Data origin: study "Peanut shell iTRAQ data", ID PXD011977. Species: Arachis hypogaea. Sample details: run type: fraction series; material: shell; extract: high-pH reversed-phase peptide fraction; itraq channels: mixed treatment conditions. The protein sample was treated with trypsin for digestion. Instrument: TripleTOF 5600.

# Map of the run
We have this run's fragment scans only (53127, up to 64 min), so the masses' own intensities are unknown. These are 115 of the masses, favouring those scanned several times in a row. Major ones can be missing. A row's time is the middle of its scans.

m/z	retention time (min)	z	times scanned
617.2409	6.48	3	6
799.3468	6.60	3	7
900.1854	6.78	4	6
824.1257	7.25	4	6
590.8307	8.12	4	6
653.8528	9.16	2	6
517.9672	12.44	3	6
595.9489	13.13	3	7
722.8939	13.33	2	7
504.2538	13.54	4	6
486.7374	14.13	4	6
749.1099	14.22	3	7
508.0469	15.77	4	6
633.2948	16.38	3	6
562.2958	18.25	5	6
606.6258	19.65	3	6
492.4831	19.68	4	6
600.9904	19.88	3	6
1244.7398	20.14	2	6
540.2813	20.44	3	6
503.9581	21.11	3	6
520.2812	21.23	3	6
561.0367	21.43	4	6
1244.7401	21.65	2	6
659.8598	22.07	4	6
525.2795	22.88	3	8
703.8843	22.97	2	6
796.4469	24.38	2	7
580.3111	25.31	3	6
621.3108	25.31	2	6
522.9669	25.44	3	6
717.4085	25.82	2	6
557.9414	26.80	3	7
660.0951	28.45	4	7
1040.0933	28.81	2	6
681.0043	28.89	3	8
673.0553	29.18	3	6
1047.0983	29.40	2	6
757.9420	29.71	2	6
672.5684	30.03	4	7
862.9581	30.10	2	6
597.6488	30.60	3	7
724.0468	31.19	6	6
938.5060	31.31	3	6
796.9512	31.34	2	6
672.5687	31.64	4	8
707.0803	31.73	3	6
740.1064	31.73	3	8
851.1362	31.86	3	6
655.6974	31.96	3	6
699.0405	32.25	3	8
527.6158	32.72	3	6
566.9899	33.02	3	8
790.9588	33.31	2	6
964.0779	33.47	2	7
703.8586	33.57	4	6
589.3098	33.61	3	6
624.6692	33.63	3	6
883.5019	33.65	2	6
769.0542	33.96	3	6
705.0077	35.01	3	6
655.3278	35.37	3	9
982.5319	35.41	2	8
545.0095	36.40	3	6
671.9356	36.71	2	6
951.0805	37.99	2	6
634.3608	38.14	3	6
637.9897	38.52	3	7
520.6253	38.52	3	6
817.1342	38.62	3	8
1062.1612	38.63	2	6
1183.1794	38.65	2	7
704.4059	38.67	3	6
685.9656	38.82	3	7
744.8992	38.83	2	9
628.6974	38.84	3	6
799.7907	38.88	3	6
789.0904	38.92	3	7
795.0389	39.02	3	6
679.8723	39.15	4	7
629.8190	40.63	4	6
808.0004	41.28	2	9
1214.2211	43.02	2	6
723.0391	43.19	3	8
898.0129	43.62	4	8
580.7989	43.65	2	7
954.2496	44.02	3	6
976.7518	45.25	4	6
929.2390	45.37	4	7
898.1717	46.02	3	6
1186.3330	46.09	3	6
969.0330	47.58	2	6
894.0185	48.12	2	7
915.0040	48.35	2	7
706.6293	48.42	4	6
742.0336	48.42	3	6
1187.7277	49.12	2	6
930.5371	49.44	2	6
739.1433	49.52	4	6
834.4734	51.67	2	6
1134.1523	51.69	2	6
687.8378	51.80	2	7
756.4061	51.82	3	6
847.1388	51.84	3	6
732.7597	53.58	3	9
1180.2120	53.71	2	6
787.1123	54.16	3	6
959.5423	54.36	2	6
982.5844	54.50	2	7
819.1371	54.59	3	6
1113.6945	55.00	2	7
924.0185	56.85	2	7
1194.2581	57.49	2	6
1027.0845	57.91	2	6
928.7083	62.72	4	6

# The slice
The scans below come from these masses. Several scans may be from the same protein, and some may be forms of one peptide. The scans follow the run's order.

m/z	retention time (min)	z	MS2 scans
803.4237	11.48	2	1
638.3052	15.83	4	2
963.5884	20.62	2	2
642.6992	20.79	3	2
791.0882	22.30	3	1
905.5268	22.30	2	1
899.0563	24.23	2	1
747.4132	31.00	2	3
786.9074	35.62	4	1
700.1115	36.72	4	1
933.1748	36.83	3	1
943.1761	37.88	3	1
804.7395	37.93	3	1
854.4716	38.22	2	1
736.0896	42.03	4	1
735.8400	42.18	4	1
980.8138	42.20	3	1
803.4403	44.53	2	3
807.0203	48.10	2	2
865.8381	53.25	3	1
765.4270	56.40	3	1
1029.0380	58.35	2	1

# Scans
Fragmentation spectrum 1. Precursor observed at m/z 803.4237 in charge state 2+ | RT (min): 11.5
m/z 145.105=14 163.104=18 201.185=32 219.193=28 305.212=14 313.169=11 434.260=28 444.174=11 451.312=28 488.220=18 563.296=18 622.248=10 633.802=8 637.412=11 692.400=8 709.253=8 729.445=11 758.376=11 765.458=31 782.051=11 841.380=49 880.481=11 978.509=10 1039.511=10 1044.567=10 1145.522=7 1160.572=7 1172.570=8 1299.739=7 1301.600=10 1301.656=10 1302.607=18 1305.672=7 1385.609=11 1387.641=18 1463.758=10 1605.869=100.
Interpreted peaks: 451.312 [y1 +K[iTRAQ8plex]]; 765.458 [y4 +GAW]; 880.481 [y5 +N[Deamidated]]; 1172.570 [y7 +EY]; 434.260 [b1 +[iTRAQ8plex]-E]; 563.296 [b2 +E]; 841.380 [b4 +YN[Deamidated]]; 305.212 [tag ion]
Candidate: [iTRAQ8plex]-EEYN[Deamidated]GAWK[iTRAQ8plex], probability 0.99
From: Calnexin homolog (Ahy_B03g063857, A0A444ZYA1)

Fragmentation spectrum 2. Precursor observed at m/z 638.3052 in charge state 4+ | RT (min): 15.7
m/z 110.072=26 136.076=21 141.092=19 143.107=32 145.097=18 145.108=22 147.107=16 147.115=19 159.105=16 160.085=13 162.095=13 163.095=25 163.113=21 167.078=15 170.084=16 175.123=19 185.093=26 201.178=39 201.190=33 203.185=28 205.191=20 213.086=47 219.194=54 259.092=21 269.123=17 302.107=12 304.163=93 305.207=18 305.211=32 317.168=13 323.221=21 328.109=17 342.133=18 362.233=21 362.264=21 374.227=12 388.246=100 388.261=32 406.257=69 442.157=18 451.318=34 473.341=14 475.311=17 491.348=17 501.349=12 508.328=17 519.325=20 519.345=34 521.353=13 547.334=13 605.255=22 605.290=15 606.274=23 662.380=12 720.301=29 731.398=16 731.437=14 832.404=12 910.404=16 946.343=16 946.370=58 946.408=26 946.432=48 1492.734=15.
Interpreted peaks: 175.123 [y1 +R]; 304.163 [y2 +E]; 720.301 [y5 +DWD]; 946.408 [y7 +PE]; 1492.734 [y9 +NK[iTRAQ8plex]]; 406.257 [b1 +[iTRAQ8plex]-T]; 519.345 [b2 +I]; 731.437 [b4 +PD]; 491.348 [a2]; 305.211 [tag ion]
Candidate: [iTRAQ8plex]-TIPDPDDNK[iTRAQ8plex]PEDWDER, probability 0.90
From: Calnexin homolog (Ahy_B03g063857, A0A444ZYA1)

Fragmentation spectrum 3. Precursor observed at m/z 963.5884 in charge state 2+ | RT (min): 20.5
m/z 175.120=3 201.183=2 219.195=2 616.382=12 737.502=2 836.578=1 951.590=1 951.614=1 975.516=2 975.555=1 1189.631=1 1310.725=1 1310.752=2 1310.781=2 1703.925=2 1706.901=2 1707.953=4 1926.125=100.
Interpreted peaks: 175.120 [y1 +R]; 616.382 [y6]; 975.516 [y9 +MLD]; 1189.631 [y11 +VD]; 737.502 [b1 +[iTRAQ8plex]-K[iTRAQ8plex]]; 836.578 [b2 +V]; 951.614 [b3 +D]; 1310.752 [b6 +MLD]; 1926.125 [prec]
Candidate: [iTRAQ8plex]-K[iTRAQ8plex]VDMLDGVSVVR, probability 0.90
From: Large ribosomal subunit protein uL6 alpha-beta domain-containing protein (Ahy_B04g069768, A0A444ZDI4)

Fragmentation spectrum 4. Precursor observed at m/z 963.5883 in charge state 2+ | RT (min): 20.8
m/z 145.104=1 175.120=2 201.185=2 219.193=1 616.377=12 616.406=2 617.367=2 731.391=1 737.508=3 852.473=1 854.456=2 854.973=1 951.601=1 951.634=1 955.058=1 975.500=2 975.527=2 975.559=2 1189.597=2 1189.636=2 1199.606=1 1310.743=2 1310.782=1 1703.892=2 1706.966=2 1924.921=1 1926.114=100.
Same precursor as scan 3 and at about the same time. Shared peaks include that scan's b1, b3, b6, y1, y6, y9 and y11.
Interpreted peaks: 175.120 [y1 +R]; 616.377 [y6]; 731.391 [y7 +D]; 975.527 [y9 +ML]; 1189.636 [y11 +VD]; 737.508 [b1 +[iTRAQ8plex]-K[iTRAQ8plex]]; 951.601 [b3 +VD]; 1310.743 [b6 +MLD]; 955.058 [prec-NH3++]; 1926.114 [prec]
Candidate: [iTRAQ8plex]-K[iTRAQ8plex]VDMLDGVSVVR, probability 0.90
From: Large ribosomal subunit protein uL6 alpha-beta domain-containing protein (Ahy_B04g069768, A0A444ZDI4)

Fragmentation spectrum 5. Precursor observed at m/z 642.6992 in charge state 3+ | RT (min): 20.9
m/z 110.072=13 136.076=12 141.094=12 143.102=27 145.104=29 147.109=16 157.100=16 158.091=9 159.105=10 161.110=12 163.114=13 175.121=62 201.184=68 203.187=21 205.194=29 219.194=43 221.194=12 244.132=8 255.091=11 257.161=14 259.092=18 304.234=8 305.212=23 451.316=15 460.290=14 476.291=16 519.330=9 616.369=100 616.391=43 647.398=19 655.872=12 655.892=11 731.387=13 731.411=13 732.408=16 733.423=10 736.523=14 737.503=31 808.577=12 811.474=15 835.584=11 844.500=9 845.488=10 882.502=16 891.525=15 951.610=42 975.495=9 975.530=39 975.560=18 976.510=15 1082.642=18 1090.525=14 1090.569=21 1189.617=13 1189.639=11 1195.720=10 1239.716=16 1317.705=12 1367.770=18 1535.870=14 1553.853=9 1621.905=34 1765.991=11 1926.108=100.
Same neutral mass as scan 4, at another charge and at about the same time. Shared peaks include scan 4's b1, b3, y1, y6, y9 and y11.
Interpreted peaks: 175.121 [y1 +R]; 460.290 [y4 +SVV]; 616.369 [y6 +GV]; 731.411 [y7 +D]; 844.500 [y8 +L]; 975.530 [y9 +M]; 1090.569 [y10 +D]; 1189.617 [y11 +V]; 737.503 [b1 +[iTRAQ8plex]-K[iTRAQ8plex]]; 951.610 [b3 +VD]; 1082.642 [b4 +M]; 1195.720 [b5 +L]; 655.892 [b6++ +D]; 1367.770 [b7 +G]; 1553.853 [b9 +VS]; 158.091 [y1-NH3]; 257.161 [y2-NH3]; 1535.870 [b9-H2O]; 808.577 [a2]; 244.132 [internal-GVS]; 305.212 [tag ion]
Candidate: [iTRAQ8plex]-K[iTRAQ8plex]VDMLDGVSVVR, probability 0.99
From: Large ribosomal subunit protein uL6 alpha-beta domain-containing protein (Ahy_B04g069768, A0A444ZDI4)

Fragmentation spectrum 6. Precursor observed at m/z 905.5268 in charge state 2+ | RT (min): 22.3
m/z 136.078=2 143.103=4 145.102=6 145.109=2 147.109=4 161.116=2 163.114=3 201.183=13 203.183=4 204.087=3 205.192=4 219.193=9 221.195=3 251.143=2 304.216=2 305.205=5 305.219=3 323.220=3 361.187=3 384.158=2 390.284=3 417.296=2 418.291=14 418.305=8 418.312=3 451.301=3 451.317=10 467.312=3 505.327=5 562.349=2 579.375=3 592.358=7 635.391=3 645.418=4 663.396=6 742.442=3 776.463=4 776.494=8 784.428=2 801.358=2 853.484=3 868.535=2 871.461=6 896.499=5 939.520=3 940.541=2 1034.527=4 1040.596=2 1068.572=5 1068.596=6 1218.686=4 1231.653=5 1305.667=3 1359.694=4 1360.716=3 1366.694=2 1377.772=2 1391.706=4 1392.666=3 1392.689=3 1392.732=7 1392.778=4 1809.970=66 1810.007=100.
Interpreted peaks: 451.317 [y1 +K[iTRAQ8plex]]; 579.375 [y2 +Q]; 742.442 [y3 +Y]; 1034.527 [y5 +YE]; 1218.686 [y7 +AL]; 1392.732 [y9 +SS]; 418.291 [b1 +[iTRAQ8plex]-I]; 505.327 [b2 +S]; 592.358 [b3 +S]; 663.396 [b4 +A]; 776.494 [b5 +L]; 1068.596 [b7 +YE]; 1231.653 [b8 +Y]; 1359.694 [b9 +Q]; 562.349 [y2-NH3]; 853.484 [y4-H2O]; 1040.596 [a7]; 896.499 [prec-H2O++]; 1810.007 [prec]; 136.078 [imm. Y]
Candidate: [iTRAQ8plex]-ISSALYEYQK[iTRAQ8plex], probability 0.99
From: Acetyl-coenzyme A carboxylase carboxyl transferase subunit beta, chloroplastic (accD2, E6Y6S1)

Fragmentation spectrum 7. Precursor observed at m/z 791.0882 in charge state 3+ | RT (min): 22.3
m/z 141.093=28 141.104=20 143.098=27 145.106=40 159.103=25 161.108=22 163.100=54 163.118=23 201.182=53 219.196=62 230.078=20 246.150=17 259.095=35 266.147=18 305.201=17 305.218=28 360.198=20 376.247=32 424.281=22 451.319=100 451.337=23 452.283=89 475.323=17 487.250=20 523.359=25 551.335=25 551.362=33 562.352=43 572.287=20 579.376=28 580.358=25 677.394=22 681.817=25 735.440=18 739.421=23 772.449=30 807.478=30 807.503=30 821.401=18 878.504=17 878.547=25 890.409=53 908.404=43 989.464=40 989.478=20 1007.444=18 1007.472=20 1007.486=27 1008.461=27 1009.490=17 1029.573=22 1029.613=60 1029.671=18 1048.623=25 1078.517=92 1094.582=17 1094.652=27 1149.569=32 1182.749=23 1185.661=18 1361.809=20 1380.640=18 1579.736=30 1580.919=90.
Interpreted peaks: 451.319 [y1 +K[iTRAQ8plex]]; 579.376 [y2 +Q]; 807.478 [y4 +DL]; 1048.623 [y7 +GLA]; 908.404 [b5]; 1007.486 [b6 +V]; 1078.517 [b7 +A]; 1149.569 [b8 +A]; 1380.640 [b11 +SSG]; 562.352 [y2-NH3]; 890.409 [b5-H2O]; 989.478 [b6-H2O]
Candidate: [iTRAQ8plex]-EEEESVAASSGLADLQK[iTRAQ8plex], probability 0.99
From: Calnexin homolog (Ahy_B03g063857, A0A444ZYA1)

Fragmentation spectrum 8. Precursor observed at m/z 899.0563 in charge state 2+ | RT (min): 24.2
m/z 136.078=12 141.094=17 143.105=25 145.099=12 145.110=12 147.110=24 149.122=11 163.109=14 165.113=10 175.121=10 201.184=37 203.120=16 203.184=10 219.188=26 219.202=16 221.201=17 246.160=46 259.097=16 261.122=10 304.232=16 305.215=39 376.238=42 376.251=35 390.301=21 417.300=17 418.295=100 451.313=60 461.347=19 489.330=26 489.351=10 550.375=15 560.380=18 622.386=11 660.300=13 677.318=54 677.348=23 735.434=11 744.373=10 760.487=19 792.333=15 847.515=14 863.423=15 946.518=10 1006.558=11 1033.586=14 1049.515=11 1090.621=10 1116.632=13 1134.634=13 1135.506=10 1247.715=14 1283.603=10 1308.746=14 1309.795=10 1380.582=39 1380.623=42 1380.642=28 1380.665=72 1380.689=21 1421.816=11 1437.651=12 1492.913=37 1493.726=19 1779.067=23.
Interpreted peaks: 451.313 [y1 +K[iTRAQ8plex]]; 1308.746 [y10]; 376.251 [b1 +[iTRAQ8plex]-A]; 489.330 [b2 +I]; 560.380 [b3 +A]; 760.487 [b5 +SL]; 847.515 [b6 +S]; 1033.586 [b8 +GE]; 1134.634 [b9 +T]; 1247.715 [b10 +I]; 1116.632 [b9-H2O]; 461.347 [a2]; 305.215 [tag ion]
Candidate: [iTRAQ8plex]-AIASLSGETIVK[iTRAQ8plex], probability 0.99
From: RCC1-like domain-containing protein (Ahy_A08g037615, A0A445BRB1)

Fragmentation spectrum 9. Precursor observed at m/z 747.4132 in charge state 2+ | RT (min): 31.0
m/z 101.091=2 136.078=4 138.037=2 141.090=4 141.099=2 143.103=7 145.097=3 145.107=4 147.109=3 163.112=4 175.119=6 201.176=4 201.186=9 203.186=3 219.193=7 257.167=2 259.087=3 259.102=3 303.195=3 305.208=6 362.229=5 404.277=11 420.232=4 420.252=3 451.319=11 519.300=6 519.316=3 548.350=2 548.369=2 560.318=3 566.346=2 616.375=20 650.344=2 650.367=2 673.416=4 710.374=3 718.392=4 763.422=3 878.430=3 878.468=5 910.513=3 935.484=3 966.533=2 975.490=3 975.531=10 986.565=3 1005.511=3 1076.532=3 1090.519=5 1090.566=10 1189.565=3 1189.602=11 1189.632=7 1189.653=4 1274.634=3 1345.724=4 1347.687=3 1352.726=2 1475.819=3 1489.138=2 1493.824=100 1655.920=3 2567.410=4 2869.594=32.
Compared with scan 5, the neutral mass is about 432.26 Da lighter. Shared peaks include that scan's y1, y6, y9 and y10.
Interpreted peaks: 175.119 [y1 +R]; 616.375 [y6]; 975.531 [y9 +MLD]; 1090.566 [y10 +D]; 404.277 [b1 +[iTRAQ8plex]-V]; 519.300 [b2 +D]; 650.344 [b3 +M]; 763.422 [b4 +L]; 878.468 [b5 +D]; 935.484 [b6 +G]; 1493.824 [prec]
Candidate: [iTRAQ8plex]-VDMLDGVSVVR, probability 0.99
From: Large ribosomal subunit protein uL6 alpha-beta domain-containing protein (Ahy_B04g069768, A0A444ZDI4)

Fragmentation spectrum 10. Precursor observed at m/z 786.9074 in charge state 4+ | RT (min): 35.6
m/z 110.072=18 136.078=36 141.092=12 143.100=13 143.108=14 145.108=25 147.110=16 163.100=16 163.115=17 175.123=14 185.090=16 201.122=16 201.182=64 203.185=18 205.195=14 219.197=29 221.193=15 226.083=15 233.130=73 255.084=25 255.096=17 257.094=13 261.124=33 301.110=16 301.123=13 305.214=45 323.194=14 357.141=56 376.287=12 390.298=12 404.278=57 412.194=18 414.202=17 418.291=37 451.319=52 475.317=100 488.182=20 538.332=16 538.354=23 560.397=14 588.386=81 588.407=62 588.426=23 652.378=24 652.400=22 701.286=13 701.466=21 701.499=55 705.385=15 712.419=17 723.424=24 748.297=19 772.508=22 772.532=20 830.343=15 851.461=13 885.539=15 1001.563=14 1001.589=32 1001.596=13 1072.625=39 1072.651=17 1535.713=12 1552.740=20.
Interpreted peaks: 451.319 [y1 +K[iTRAQ8plex]]; 538.354 [y2 +S]; 652.400 [y3 +N]; 723.424 [y4 +A]; 1552.740 [y12]; 404.278 [b1 +[iTRAQ8plex]-V]; 475.317 [b2 +A]; 588.407 [b3 +I]; 701.499 [b4 +L]; 772.532 [b5 +A]; 1001.596 [b7 +ND]; 1072.625 [b8 +A]; 1535.713 [y12-NH3]; 376.287 [a1]; 560.397 [a3]; 357.141 [internal-PSGD]; 414.202 [internal-LAND]; 488.182 [internal-PSGDM]; 136.078 [imm. Y]; 305.214 [tag ion]
Candidate: [iTRAQ8plex]-VAILANDAPYPYPSGDMVNEANSK[iTRAQ8plex], probability 0.99
From: Multicopper oxidase (Ahy_B09g099950, A0A444XV81)

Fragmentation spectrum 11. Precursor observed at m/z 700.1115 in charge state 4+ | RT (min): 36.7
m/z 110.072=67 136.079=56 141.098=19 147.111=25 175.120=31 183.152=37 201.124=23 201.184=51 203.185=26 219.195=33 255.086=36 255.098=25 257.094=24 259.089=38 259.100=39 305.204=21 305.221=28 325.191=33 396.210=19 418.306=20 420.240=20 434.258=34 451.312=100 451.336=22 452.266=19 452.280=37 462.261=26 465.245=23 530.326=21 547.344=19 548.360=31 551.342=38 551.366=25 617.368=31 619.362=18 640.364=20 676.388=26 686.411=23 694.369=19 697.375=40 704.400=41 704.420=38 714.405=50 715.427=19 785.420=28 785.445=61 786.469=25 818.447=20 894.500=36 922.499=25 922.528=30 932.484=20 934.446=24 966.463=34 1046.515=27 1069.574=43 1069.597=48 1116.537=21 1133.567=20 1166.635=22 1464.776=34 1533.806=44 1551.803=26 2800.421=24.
Interpreted peaks: 175.120 [y1 +R]; 530.326 [y4 +IEI]; 617.368 [y5 +S]; 704.400 [y6 +S]; 818.447 [y7 +N]; 932.484 [y8 +N]; 1046.515 [y9 +N]; 1133.567 [y10 +S]; 452.280 [b1 +[iTRAQ8plex]-F]; 551.342 [b2 +V]; 714.405 [b3 +Y]; 785.445 [b4 +A]; 922.499 [b5 +H]; 1069.574 [b6 +F]; 1166.635 [b7 +P]; 640.364 [b8++ +I]; 697.375 [b9++ +N]; 1464.776 [b10 +A]; 1551.803 [b11 +S]; 1116.537 [y10-NH3]; 1533.806 [b11-H2O]; 686.411 [a3]; 201.124 [internal-SI]; 110.072 [imm. H]; 136.079 [imm. Y]
Candidate: [iTRAQ8plex]-FVYAHFPINASISNNNSSIEIR, probability 0.99
From: Large ribosomal subunit protein uL6 alpha-beta domain-containing protein (Ahy_B04g069768, A0A444ZDI4)

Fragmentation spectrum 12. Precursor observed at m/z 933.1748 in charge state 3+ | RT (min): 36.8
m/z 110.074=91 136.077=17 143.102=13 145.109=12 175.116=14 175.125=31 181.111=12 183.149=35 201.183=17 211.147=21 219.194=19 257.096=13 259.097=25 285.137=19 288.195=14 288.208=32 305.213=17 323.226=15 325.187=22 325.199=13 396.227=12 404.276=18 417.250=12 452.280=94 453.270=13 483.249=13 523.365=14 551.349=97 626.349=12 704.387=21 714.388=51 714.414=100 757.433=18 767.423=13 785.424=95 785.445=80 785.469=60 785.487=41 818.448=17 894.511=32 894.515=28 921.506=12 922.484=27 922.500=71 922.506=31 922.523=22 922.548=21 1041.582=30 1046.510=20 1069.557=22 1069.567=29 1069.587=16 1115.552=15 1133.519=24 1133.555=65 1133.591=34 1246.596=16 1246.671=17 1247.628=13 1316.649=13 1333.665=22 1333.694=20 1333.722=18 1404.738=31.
Same neutral mass as scan 11, in a different charge state and at about the same time. Shared peaks include that scan's b4, b5, b6, y1, y6, y7, y9 and y10.
Interpreted peaks: 175.116 [y1 +R]; 288.208 [y2 +I]; 417.250 [y3 +E]; 704.387 [y6 +SSI]; 818.448 [y7 +N]; 1046.510 [y9 +NN]; 1133.555 [y10 +S]; 1333.665 [y12 +SI]; 452.280 [b1 +[iTRAQ8plex]-F]; 551.349 [b2 +V]; 714.414 [b3 +Y]; 785.445 [b4 +A]; 922.506 [b5 +H]; 1069.587 [b6 +F]; 1115.552 [y10-H2O]; 1316.649 [y12-NH3]; 767.423 [b11-H2O++]; 523.365 [a2]; 894.515 [a5]; 1041.582 [a6]; 285.137 [internal-HF]; 325.187 [internal-PIN]; 396.227 [internal-PINA]; 110.074 [imm. H]; 136.077 [imm. Y]; 305.213 [tag ion]
Candidate: [iTRAQ8plex]-FVYAHFPINASISNNNSSIEIR, probability 0.99
From: Large ribosomal subunit protein uL6 alpha-beta domain-containing protein (Ahy_B04g069768, A0A444ZDI4)

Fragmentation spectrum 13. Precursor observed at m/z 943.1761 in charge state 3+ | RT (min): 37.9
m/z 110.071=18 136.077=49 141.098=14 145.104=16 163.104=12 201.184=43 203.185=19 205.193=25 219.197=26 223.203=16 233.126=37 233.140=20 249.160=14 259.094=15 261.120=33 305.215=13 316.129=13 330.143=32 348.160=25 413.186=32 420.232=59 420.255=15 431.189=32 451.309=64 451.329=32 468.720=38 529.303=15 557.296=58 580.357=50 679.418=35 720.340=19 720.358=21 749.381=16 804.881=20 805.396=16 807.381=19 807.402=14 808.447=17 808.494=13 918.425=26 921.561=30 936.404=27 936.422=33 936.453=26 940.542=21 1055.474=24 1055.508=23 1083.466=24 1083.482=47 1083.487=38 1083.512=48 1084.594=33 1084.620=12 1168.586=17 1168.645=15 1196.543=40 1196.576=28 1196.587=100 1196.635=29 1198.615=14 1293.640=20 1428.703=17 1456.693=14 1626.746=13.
Interpreted peaks: 580.357 [y2 +EK[iTRAQ8plex]]; 679.418 [y3 +V]; 921.561 [y5 +LE]; 1084.620 [y6 +Y]; 420.232 [b1 +[iTRAQ8plex]-D]; 557.296 [b2 +H]; 720.358 [b3 +Y]; 807.402 [b4 +S]; 936.422 [b5 +E]; 468.720 [b5++]; 1083.512 [b6 +F]; 1196.587 [b7 +L]; 1293.640 [b8 +P]; 1456.693 [b9 +Y]; 918.425 [b5-H2O]; 1626.746 [b11-H2O]; 529.303 [a2]; 1055.508 [a6]; 1168.586 [a7]; 1428.703 [a9]; 110.071 [imm. H]; 136.077 [imm. Y]
Candidate: [iTRAQ8plex]-DHYSEFLPYSTVYLEVEK[iTRAQ8plex], probability 0.99
From: Uncharacterized protein (Ahy_B03g064011, A0A444ZYG1)

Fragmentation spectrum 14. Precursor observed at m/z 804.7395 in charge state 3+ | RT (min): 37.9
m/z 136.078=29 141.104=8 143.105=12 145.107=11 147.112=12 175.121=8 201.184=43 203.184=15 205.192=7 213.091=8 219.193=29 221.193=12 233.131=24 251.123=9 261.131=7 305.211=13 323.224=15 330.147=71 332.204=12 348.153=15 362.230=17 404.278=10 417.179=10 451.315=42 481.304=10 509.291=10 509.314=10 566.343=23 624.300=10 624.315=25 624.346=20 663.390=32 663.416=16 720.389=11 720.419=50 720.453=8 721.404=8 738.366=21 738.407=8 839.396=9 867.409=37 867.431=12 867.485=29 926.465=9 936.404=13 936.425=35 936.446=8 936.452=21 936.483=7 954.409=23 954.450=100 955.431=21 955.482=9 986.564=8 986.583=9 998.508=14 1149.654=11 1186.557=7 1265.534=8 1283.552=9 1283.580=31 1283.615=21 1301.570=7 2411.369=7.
Interpreted peaks: 451.315 [y1 +K[iTRAQ8plex]]; 566.343 [y2 +D]; 663.390 [y3 +P]; 332.204 [y3++]; 720.419 [y4 +G]; 867.485 [y5 +F]; 998.508 [y6 +M]; 362.230 [b1 +[iTRAQ8plex]-G]; 509.291 [b2 +F]; 624.315 [b3 +D]; 738.366 [b4 +N]; 867.409 [b5 +E]; 954.450 [b6 +S]; 1301.570 [b9 +PYS]; 936.446 [b6-H2O]; 1283.580 [b9-H2O]; 481.304 [a2]; 348.153 [internal-SPY]; 136.078 [imm. Y]; 305.211 [tag ion]
Candidate: [iTRAQ8plex]-GFDNESPYSIMFGPDK[iTRAQ8plex], probability 0.99
From: Calnexin homolog (Ahy_B03g063857, A0A444ZYA1)

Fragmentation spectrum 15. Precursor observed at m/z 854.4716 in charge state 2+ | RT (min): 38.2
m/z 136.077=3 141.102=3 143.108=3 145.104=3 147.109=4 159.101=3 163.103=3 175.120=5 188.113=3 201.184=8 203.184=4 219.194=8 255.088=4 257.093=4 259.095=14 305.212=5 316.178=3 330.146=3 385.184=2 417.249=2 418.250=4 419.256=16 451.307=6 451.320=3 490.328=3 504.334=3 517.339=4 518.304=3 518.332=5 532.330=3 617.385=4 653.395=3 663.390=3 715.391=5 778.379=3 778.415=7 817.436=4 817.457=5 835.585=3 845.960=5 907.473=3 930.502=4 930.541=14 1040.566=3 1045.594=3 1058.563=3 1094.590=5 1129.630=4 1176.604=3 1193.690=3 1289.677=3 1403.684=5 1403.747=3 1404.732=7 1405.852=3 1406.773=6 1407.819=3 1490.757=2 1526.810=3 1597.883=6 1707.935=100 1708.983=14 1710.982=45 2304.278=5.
Interpreted peaks: 175.120 [y1 +R]; 417.249 [y3 +LE]; 817.436 [y7]; 930.541 [y8 +L]; 1176.604 [y10 +MD]; 1289.677 [y11 +L]; 419.256 [b1 +[iTRAQ8plex]-N]; 532.330 [b2 +L]; 663.390 [b3 +M]; 778.415 [b4 +D]; 930.502 [b6-H2O]; 845.960 [prec-NH3++]; 1707.935 [prec]; 305.212 [tag ion]
Candidate: [iTRAQ8plex]-NLMDLGTLELER, probability 0.99
From: Uncharacterized protein (Ahy_A06g028887, A0A445CRU3)

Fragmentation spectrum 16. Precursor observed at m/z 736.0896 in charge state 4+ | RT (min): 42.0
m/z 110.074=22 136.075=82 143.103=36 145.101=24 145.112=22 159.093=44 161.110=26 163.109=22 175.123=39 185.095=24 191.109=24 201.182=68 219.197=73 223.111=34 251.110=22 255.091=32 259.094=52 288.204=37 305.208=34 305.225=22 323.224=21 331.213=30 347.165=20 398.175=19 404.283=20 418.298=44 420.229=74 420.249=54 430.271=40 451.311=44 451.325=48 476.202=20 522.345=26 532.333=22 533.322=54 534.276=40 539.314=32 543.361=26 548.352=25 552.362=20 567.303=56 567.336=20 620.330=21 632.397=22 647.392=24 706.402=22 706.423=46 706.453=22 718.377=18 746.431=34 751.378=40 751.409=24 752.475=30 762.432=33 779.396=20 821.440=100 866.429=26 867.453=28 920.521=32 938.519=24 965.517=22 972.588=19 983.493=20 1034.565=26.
Interpreted peaks: 331.213 [y3 +GVR]; 430.271 [y4 +V]; 543.361 [y5 +L]; 706.423 [y6 +Y]; 821.440 [y7 +D]; 920.521 [y8 +V]; 1034.565 [y9 +N]; 567.303 [b2 +[iTRAQ8plex]-DF]; 751.378 [b4 +PS]; 539.314 [a2]; 136.075 [imm. Y]; 159.093 [imm. W]
Candidate: [iTRAQ8plex]-DFPSWNDSDNSSYSNVDYLVGVR selected as M+1, probability 0.30; else [iTRAQ8plex]-DFPSWNDSDN[Deamidated]SSYSNVDYLVGVR, probability 0.25; else [iTRAQ8plex]-DFPSWN[Deamidated]DSDNSSYSNVDYLVGVR, probability 0.25; else anything else, probability 0.20
Either deamidation, or the instrument picked a heavier isotope.
From: Acetyl-coenzyme A carboxylase carboxyl transferase subunit beta, chloroplastic (accD2, E6Y6S1)

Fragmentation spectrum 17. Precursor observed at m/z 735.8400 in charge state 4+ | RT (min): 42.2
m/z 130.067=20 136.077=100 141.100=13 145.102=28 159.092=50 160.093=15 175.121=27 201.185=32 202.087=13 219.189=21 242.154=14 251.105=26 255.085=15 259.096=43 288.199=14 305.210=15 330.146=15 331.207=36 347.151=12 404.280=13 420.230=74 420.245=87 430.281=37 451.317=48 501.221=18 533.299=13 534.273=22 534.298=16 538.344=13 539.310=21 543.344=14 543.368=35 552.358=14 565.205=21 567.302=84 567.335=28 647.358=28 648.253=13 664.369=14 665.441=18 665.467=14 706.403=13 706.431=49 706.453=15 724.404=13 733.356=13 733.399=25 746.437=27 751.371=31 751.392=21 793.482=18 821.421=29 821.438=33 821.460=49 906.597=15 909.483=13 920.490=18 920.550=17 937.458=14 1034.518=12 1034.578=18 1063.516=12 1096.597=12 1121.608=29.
Interpreted peaks: 175.121 [y1 +R]; 331.207 [y3 +GV]; 430.281 [y4 +V]; 543.368 [y5 +L]; 706.431 [y6 +Y]; 821.460 [y7 +D]; 1034.578 [y9 +NV]; 1121.608 [y10 +S]; 420.245 [b1 +[iTRAQ8plex]-D]; 567.302 [b2 +F]; 664.369 [b3 +P]; 751.392 [b4 +S]; 733.399 [b4-H2O]; 1034.518 [b6-NH3]; 539.310 [a2]; 251.105 [internal-SY]; 136.077 [imm. Y]; 159.092 [imm. W]
Candidate: [iTRAQ8plex]-DFPSWNDSDNSSYSNVDYLVGVR, probability 0.99
From: Acetyl-coenzyme A carboxylase carboxyl transferase subunit beta, chloroplastic (accD2, E6Y6S1)

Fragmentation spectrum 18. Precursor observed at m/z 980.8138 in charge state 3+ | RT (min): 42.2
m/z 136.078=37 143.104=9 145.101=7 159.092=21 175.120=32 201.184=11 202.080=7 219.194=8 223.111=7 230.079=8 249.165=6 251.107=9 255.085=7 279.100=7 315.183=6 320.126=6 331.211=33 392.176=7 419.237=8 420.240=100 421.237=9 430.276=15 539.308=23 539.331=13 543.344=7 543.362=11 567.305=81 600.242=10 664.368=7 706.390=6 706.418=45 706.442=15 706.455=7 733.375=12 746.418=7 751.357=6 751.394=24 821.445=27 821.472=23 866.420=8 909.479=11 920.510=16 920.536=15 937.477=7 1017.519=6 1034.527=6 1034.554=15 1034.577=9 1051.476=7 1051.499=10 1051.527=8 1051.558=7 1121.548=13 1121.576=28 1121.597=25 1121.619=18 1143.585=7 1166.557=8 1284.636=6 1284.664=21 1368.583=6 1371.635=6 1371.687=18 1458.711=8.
The same neutral mass as scan 17, in a different charge state and at about the same time. The peaks in common include that scan's b4, y1, y3, y4, y5, y6, y7 and y10.
Interpreted peaks: 175.120 [y1 +R]; 331.211 [y3 +GV]; 430.276 [y4 +V]; 543.362 [y5 +L]; 706.418 [y6 +Y]; 821.445 [y7 +D]; 920.510 [y8 +V]; 1034.554 [y9 +N]; 1121.597 [y10 +S]; 1284.664 [y11 +Y]; 1371.687 [y12 +S]; 1458.711 [y13 +S]; 420.240 [b1 +[iTRAQ8plex]-D]; 567.305 [b2 +F]; 664.368 [b3 +P]; 751.394 [b4 +S]; 937.477 [b5 +W]; 1051.527 [b6 +N]; 1166.557 [b7 +D]; 1368.583 [b9 +SD]; 1017.519 [y9-NH3]; 733.375 [b4-H2O]; 539.308 [a2]; 909.479 [a5]; 230.079 [internal-ND]; 279.100 [internal-DY]; 600.242 [internal-PSWND]; 136.078 [imm. Y]; 159.092 [imm. W]
Candidate: [iTRAQ8plex]-DFPSWNDSDNSSYSNVDYLVGVR, probability 0.99
From: Acetyl-coenzyme A carboxylase carboxyl transferase subunit beta, chloroplastic (accD2, E6Y6S1)

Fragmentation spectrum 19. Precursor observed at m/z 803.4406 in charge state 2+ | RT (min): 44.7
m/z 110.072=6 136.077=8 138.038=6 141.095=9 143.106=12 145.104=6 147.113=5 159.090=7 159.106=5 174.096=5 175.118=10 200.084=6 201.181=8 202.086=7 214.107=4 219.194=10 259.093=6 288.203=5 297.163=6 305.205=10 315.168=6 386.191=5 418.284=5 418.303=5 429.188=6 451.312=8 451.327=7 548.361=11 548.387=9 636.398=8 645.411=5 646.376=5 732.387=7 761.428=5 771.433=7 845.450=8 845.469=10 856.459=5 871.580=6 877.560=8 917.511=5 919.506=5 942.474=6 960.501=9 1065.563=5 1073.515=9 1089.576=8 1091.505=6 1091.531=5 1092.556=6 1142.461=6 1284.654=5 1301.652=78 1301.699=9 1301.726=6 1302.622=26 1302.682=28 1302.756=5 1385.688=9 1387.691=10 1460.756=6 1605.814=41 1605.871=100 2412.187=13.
Interpreted peaks: 175.118 [y1 +R]; 288.203 [y2 +L]; 732.387 [y6]; 845.469 [y7 +L]; 960.501 [y8 +D]; 1091.531 [y9 +M]; 761.428 [b4]; 942.474 [y8-H2O]; 1073.515 [y9-H2O]; 1301.652 [b9-NH3]; 159.090 [imm. W]
Candidate: [iTRAQ8plex]-PLMDLSGWNLR, probability 0.99
From: RCC1-like domain-containing protein (Ahy_A08g037615, A0A445BRB1)

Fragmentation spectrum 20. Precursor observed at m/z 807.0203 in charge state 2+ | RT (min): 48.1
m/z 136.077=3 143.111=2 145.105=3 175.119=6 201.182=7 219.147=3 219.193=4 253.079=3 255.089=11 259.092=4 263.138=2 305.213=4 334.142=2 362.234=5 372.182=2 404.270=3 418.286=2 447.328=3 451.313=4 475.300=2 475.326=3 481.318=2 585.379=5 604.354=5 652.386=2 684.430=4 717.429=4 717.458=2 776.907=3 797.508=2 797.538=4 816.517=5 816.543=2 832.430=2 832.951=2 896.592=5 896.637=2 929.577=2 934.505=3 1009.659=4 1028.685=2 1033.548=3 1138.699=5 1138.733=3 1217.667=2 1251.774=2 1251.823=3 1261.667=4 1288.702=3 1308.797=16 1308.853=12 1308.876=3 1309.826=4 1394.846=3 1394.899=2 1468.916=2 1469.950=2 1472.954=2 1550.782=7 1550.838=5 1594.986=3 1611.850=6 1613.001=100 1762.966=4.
Interpreted peaks: 175.119 [y1 +R]; 585.379 [y5]; 684.430 [y6 +V]; 797.538 [y7 +I]; 896.592 [y8 +V]; 1009.659 [y9 +L]; 1138.733 [y10 +E]; 1251.823 [y11 +I]; 362.234 [b1 +[iTRAQ8plex]-G]; 475.326 [b2 +I]; 604.354 [b3 +E]; 717.458 [b4 +L]; 816.517 [b5 +V]; 1028.685 [b7 +IV]; 481.318 [y4-NH3]; 447.328 [a2]; 305.213 [tag ion]
Candidate: [iTRAQ8plex]-GIELVIVSPLLR, probability 0.99
From: Phosphoglycerate mutase-like protein (Ahy_A07g033346, A0A445C914)

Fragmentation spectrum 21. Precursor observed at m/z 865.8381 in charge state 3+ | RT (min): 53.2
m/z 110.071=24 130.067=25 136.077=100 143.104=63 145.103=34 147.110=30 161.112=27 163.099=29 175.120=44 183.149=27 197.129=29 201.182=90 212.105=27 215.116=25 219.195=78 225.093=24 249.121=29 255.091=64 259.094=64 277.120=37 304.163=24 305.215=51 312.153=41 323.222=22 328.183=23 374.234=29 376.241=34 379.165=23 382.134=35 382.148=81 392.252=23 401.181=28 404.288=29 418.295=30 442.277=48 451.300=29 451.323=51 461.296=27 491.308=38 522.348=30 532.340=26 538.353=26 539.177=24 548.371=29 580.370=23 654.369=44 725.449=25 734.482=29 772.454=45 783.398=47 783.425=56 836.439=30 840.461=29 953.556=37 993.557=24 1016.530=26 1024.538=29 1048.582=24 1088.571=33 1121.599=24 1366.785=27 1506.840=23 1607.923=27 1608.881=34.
Interpreted peaks: 175.120 [y1 +R]; 304.163 [y2 +E]; 772.454 [y6]; 1016.530 [y8 +ED]; 836.439 [b5]; 1048.582 [b7 +LV]; 305.215 [tag ion]
Candidate: [iTRAQ8plex]-ATIMDLVVK[iTRAQ8plex]EDLILEER, probability 0.90
From: FAM86 N-terminal domain-containing protein (Ahy_A06g027425, A0A445CNL7)

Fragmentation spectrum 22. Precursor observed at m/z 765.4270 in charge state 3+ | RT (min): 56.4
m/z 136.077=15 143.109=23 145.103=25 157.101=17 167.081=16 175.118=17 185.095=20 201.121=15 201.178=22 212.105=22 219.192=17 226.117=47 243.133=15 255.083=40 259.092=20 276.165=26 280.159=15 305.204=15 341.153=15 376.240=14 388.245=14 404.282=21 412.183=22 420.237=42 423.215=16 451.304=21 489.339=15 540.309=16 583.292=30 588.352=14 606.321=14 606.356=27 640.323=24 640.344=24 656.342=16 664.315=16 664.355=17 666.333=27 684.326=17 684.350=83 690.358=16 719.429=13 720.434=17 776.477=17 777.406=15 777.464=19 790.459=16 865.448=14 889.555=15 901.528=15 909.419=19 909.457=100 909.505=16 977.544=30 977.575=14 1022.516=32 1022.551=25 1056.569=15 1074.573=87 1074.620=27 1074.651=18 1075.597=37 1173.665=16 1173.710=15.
Interpreted peaks: 175.118 [y1 +R]; 977.544 [y8]; 1074.573 [y9 +P]; 1173.665 [y10 +V]; 420.237 [b1 +[iTRAQ8plex]-D]; 583.292 [b2 +Y]; 684.350 [b3 +T]; 909.457 [b5 +PQ]; 1022.551 [b6 +L]; 1056.569 [y9-H2O]; 666.333 [b3-H2O]; 136.077 [imm. Y]
Candidate: [iTRAQ8plex]-DYTPQLVVPSILEFVNR, probability 0.99
From: L-cysteine desulfhydrase (DS421_19g649550, A0A6B9VA39)

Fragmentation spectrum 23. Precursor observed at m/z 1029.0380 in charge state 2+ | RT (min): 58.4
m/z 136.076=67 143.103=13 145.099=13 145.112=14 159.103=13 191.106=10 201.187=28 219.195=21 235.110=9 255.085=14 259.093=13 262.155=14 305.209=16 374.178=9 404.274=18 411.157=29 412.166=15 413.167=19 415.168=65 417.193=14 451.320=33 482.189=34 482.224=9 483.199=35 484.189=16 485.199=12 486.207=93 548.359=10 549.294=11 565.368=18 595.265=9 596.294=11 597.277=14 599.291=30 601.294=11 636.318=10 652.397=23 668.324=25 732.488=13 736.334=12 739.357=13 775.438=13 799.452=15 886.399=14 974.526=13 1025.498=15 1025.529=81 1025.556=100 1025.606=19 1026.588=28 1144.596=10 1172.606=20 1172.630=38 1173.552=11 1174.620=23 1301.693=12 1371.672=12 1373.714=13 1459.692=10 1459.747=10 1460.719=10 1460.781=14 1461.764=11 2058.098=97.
Interpreted peaks: none made
Candidate: no reliable match

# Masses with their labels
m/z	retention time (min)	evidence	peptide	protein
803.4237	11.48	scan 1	[iTRAQ8plex]-EEYN[Deamidated]GAWK[iTRAQ8plex]	Calnexin homolog (A0A444ZYA1)
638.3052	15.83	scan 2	[iTRAQ8plex]-TIPDPDDNK[iTRAQ8plex]PEDWDER	Calnexin homolog (A0A444ZYA1)
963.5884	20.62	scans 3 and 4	[iTRAQ8plex]-K[iTRAQ8plex]VDMLDGVSVVR	Large ribosomal subunit protein uL6 alpha-beta domain-containing protein (A0A444ZDI4)
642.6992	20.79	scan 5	[iTRAQ8plex]-K[iTRAQ8plex]VDMLDGVSVVR	Large ribosomal subunit protein uL6 alpha-beta domain-containing protein (A0A444ZDI4)
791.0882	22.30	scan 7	[iTRAQ8plex]-EEEESVAASSGLADLQK[iTRAQ8plex]	Calnexin homolog (A0A444ZYA1)
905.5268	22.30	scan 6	[iTRAQ8plex]-ISSALYEYQK[iTRAQ8plex]	accD2
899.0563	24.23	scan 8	[iTRAQ8plex]-AIASLSGETIVK[iTRAQ8plex]	RCC1-like domain-containing protein (A0A445BRB1)
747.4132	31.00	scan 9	[iTRAQ8plex]-VDMLDGVSVVR	Large ribosomal subunit protein uL6 alpha-beta domain-containing protein (A0A444ZDI4)
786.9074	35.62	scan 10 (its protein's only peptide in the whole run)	[iTRAQ8plex]-VAILANDAPYPYPSGDMVNEANSK[iTRAQ8plex]	Multicopper oxidase (A0A444XV81) (rests on one peptide)
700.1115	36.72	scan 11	[iTRAQ8plex]-FVYAHFPINASISNNNSSIEIR	Large ribosomal subunit protein uL6 alpha-beta domain-containing protein (A0A444ZDI4)
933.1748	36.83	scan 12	[iTRAQ8plex]-FVYAHFPINASISNNNSSIEIR	Large ribosomal subunit protein uL6 alpha-beta domain-containing protein (A0A444ZDI4)
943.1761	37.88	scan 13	[iTRAQ8plex]-DHYSEFLPYSTVYLEVEK[iTRAQ8plex]	Uncharacterized protein (A0A444ZYG1)
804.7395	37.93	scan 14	[iTRAQ8plex]-GFDNESPYSIMFGPDK[iTRAQ8plex]	Calnexin homolog (A0A444ZYA1)
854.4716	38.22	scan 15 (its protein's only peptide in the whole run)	[iTRAQ8plex]-NLMDLGTLELER	Uncharacterized protein (A0A445CRU3) (rests on one peptide)
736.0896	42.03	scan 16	[iTRAQ8plex]-DFPSWNDSDNSSYSNVDYLVGVR selected as M+1 (uncertain)	accD2
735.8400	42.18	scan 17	[iTRAQ8plex]-DFPSWNDSDNSSYSNVDYLVGVR	accD2
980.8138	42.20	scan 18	[iTRAQ8plex]-DFPSWNDSDNSSYSNVDYLVGVR	accD2
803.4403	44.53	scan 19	[iTRAQ8plex]-PLMDLSGWNLR	RCC1-like domain-containing protein (A0A445BRB1)
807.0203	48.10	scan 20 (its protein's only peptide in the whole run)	[iTRAQ8plex]-GIELVIVSPLLR	Phosphoglycerate mutase-like protein (A0A445C914) (rests on one peptide)
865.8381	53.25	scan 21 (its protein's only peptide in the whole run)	[iTRAQ8plex]-ATIMDLVVK[iTRAQ8plex]EDLILEER	FAM86 N-terminal domain-containing protein (A0A445CNL7) (rests on one peptide)
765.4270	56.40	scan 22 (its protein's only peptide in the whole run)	[iTRAQ8plex]-DYTPQLVVPSILEFVNR	L-cysteine desulfhydrase (A0A6B9VA39) (rests on one peptide)
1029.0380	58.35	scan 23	unknown	-

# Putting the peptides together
- Scans 1, 2, 7 and 14: 4 peptides of Calnexin homolog (Ahy_B03g063857, A0A444ZYA1). These scans cover residues 55-62, 133-148, 228-243 and 420-436 of its 541 residues.
- Scans 3, 4, 5, 9, 11 and 12: 3 peptides of Large ribosomal subunit protein uL6 alpha-beta domain-containing protein (Ahy_B04g069768, A0A444ZDI4). These scans cover residues 96-117 and 127-138 of its 192 residues.
- Scans 6, 16, 17 and 18: 2 peptides of Acetyl-coenzyme A carboxylase carboxyl transferase subunit beta, chloroplastic (accD2, E6Y6S1). These scans cover residues 48-70 and 389-398 of its 492 residues.
- Scans 8 and 19: 2 peptides of RCC1-like domain-containing protein (Ahy_A08g037615, A0A445BRB1). These scans cover residues 261-272 and 363-373 of its 573 residues.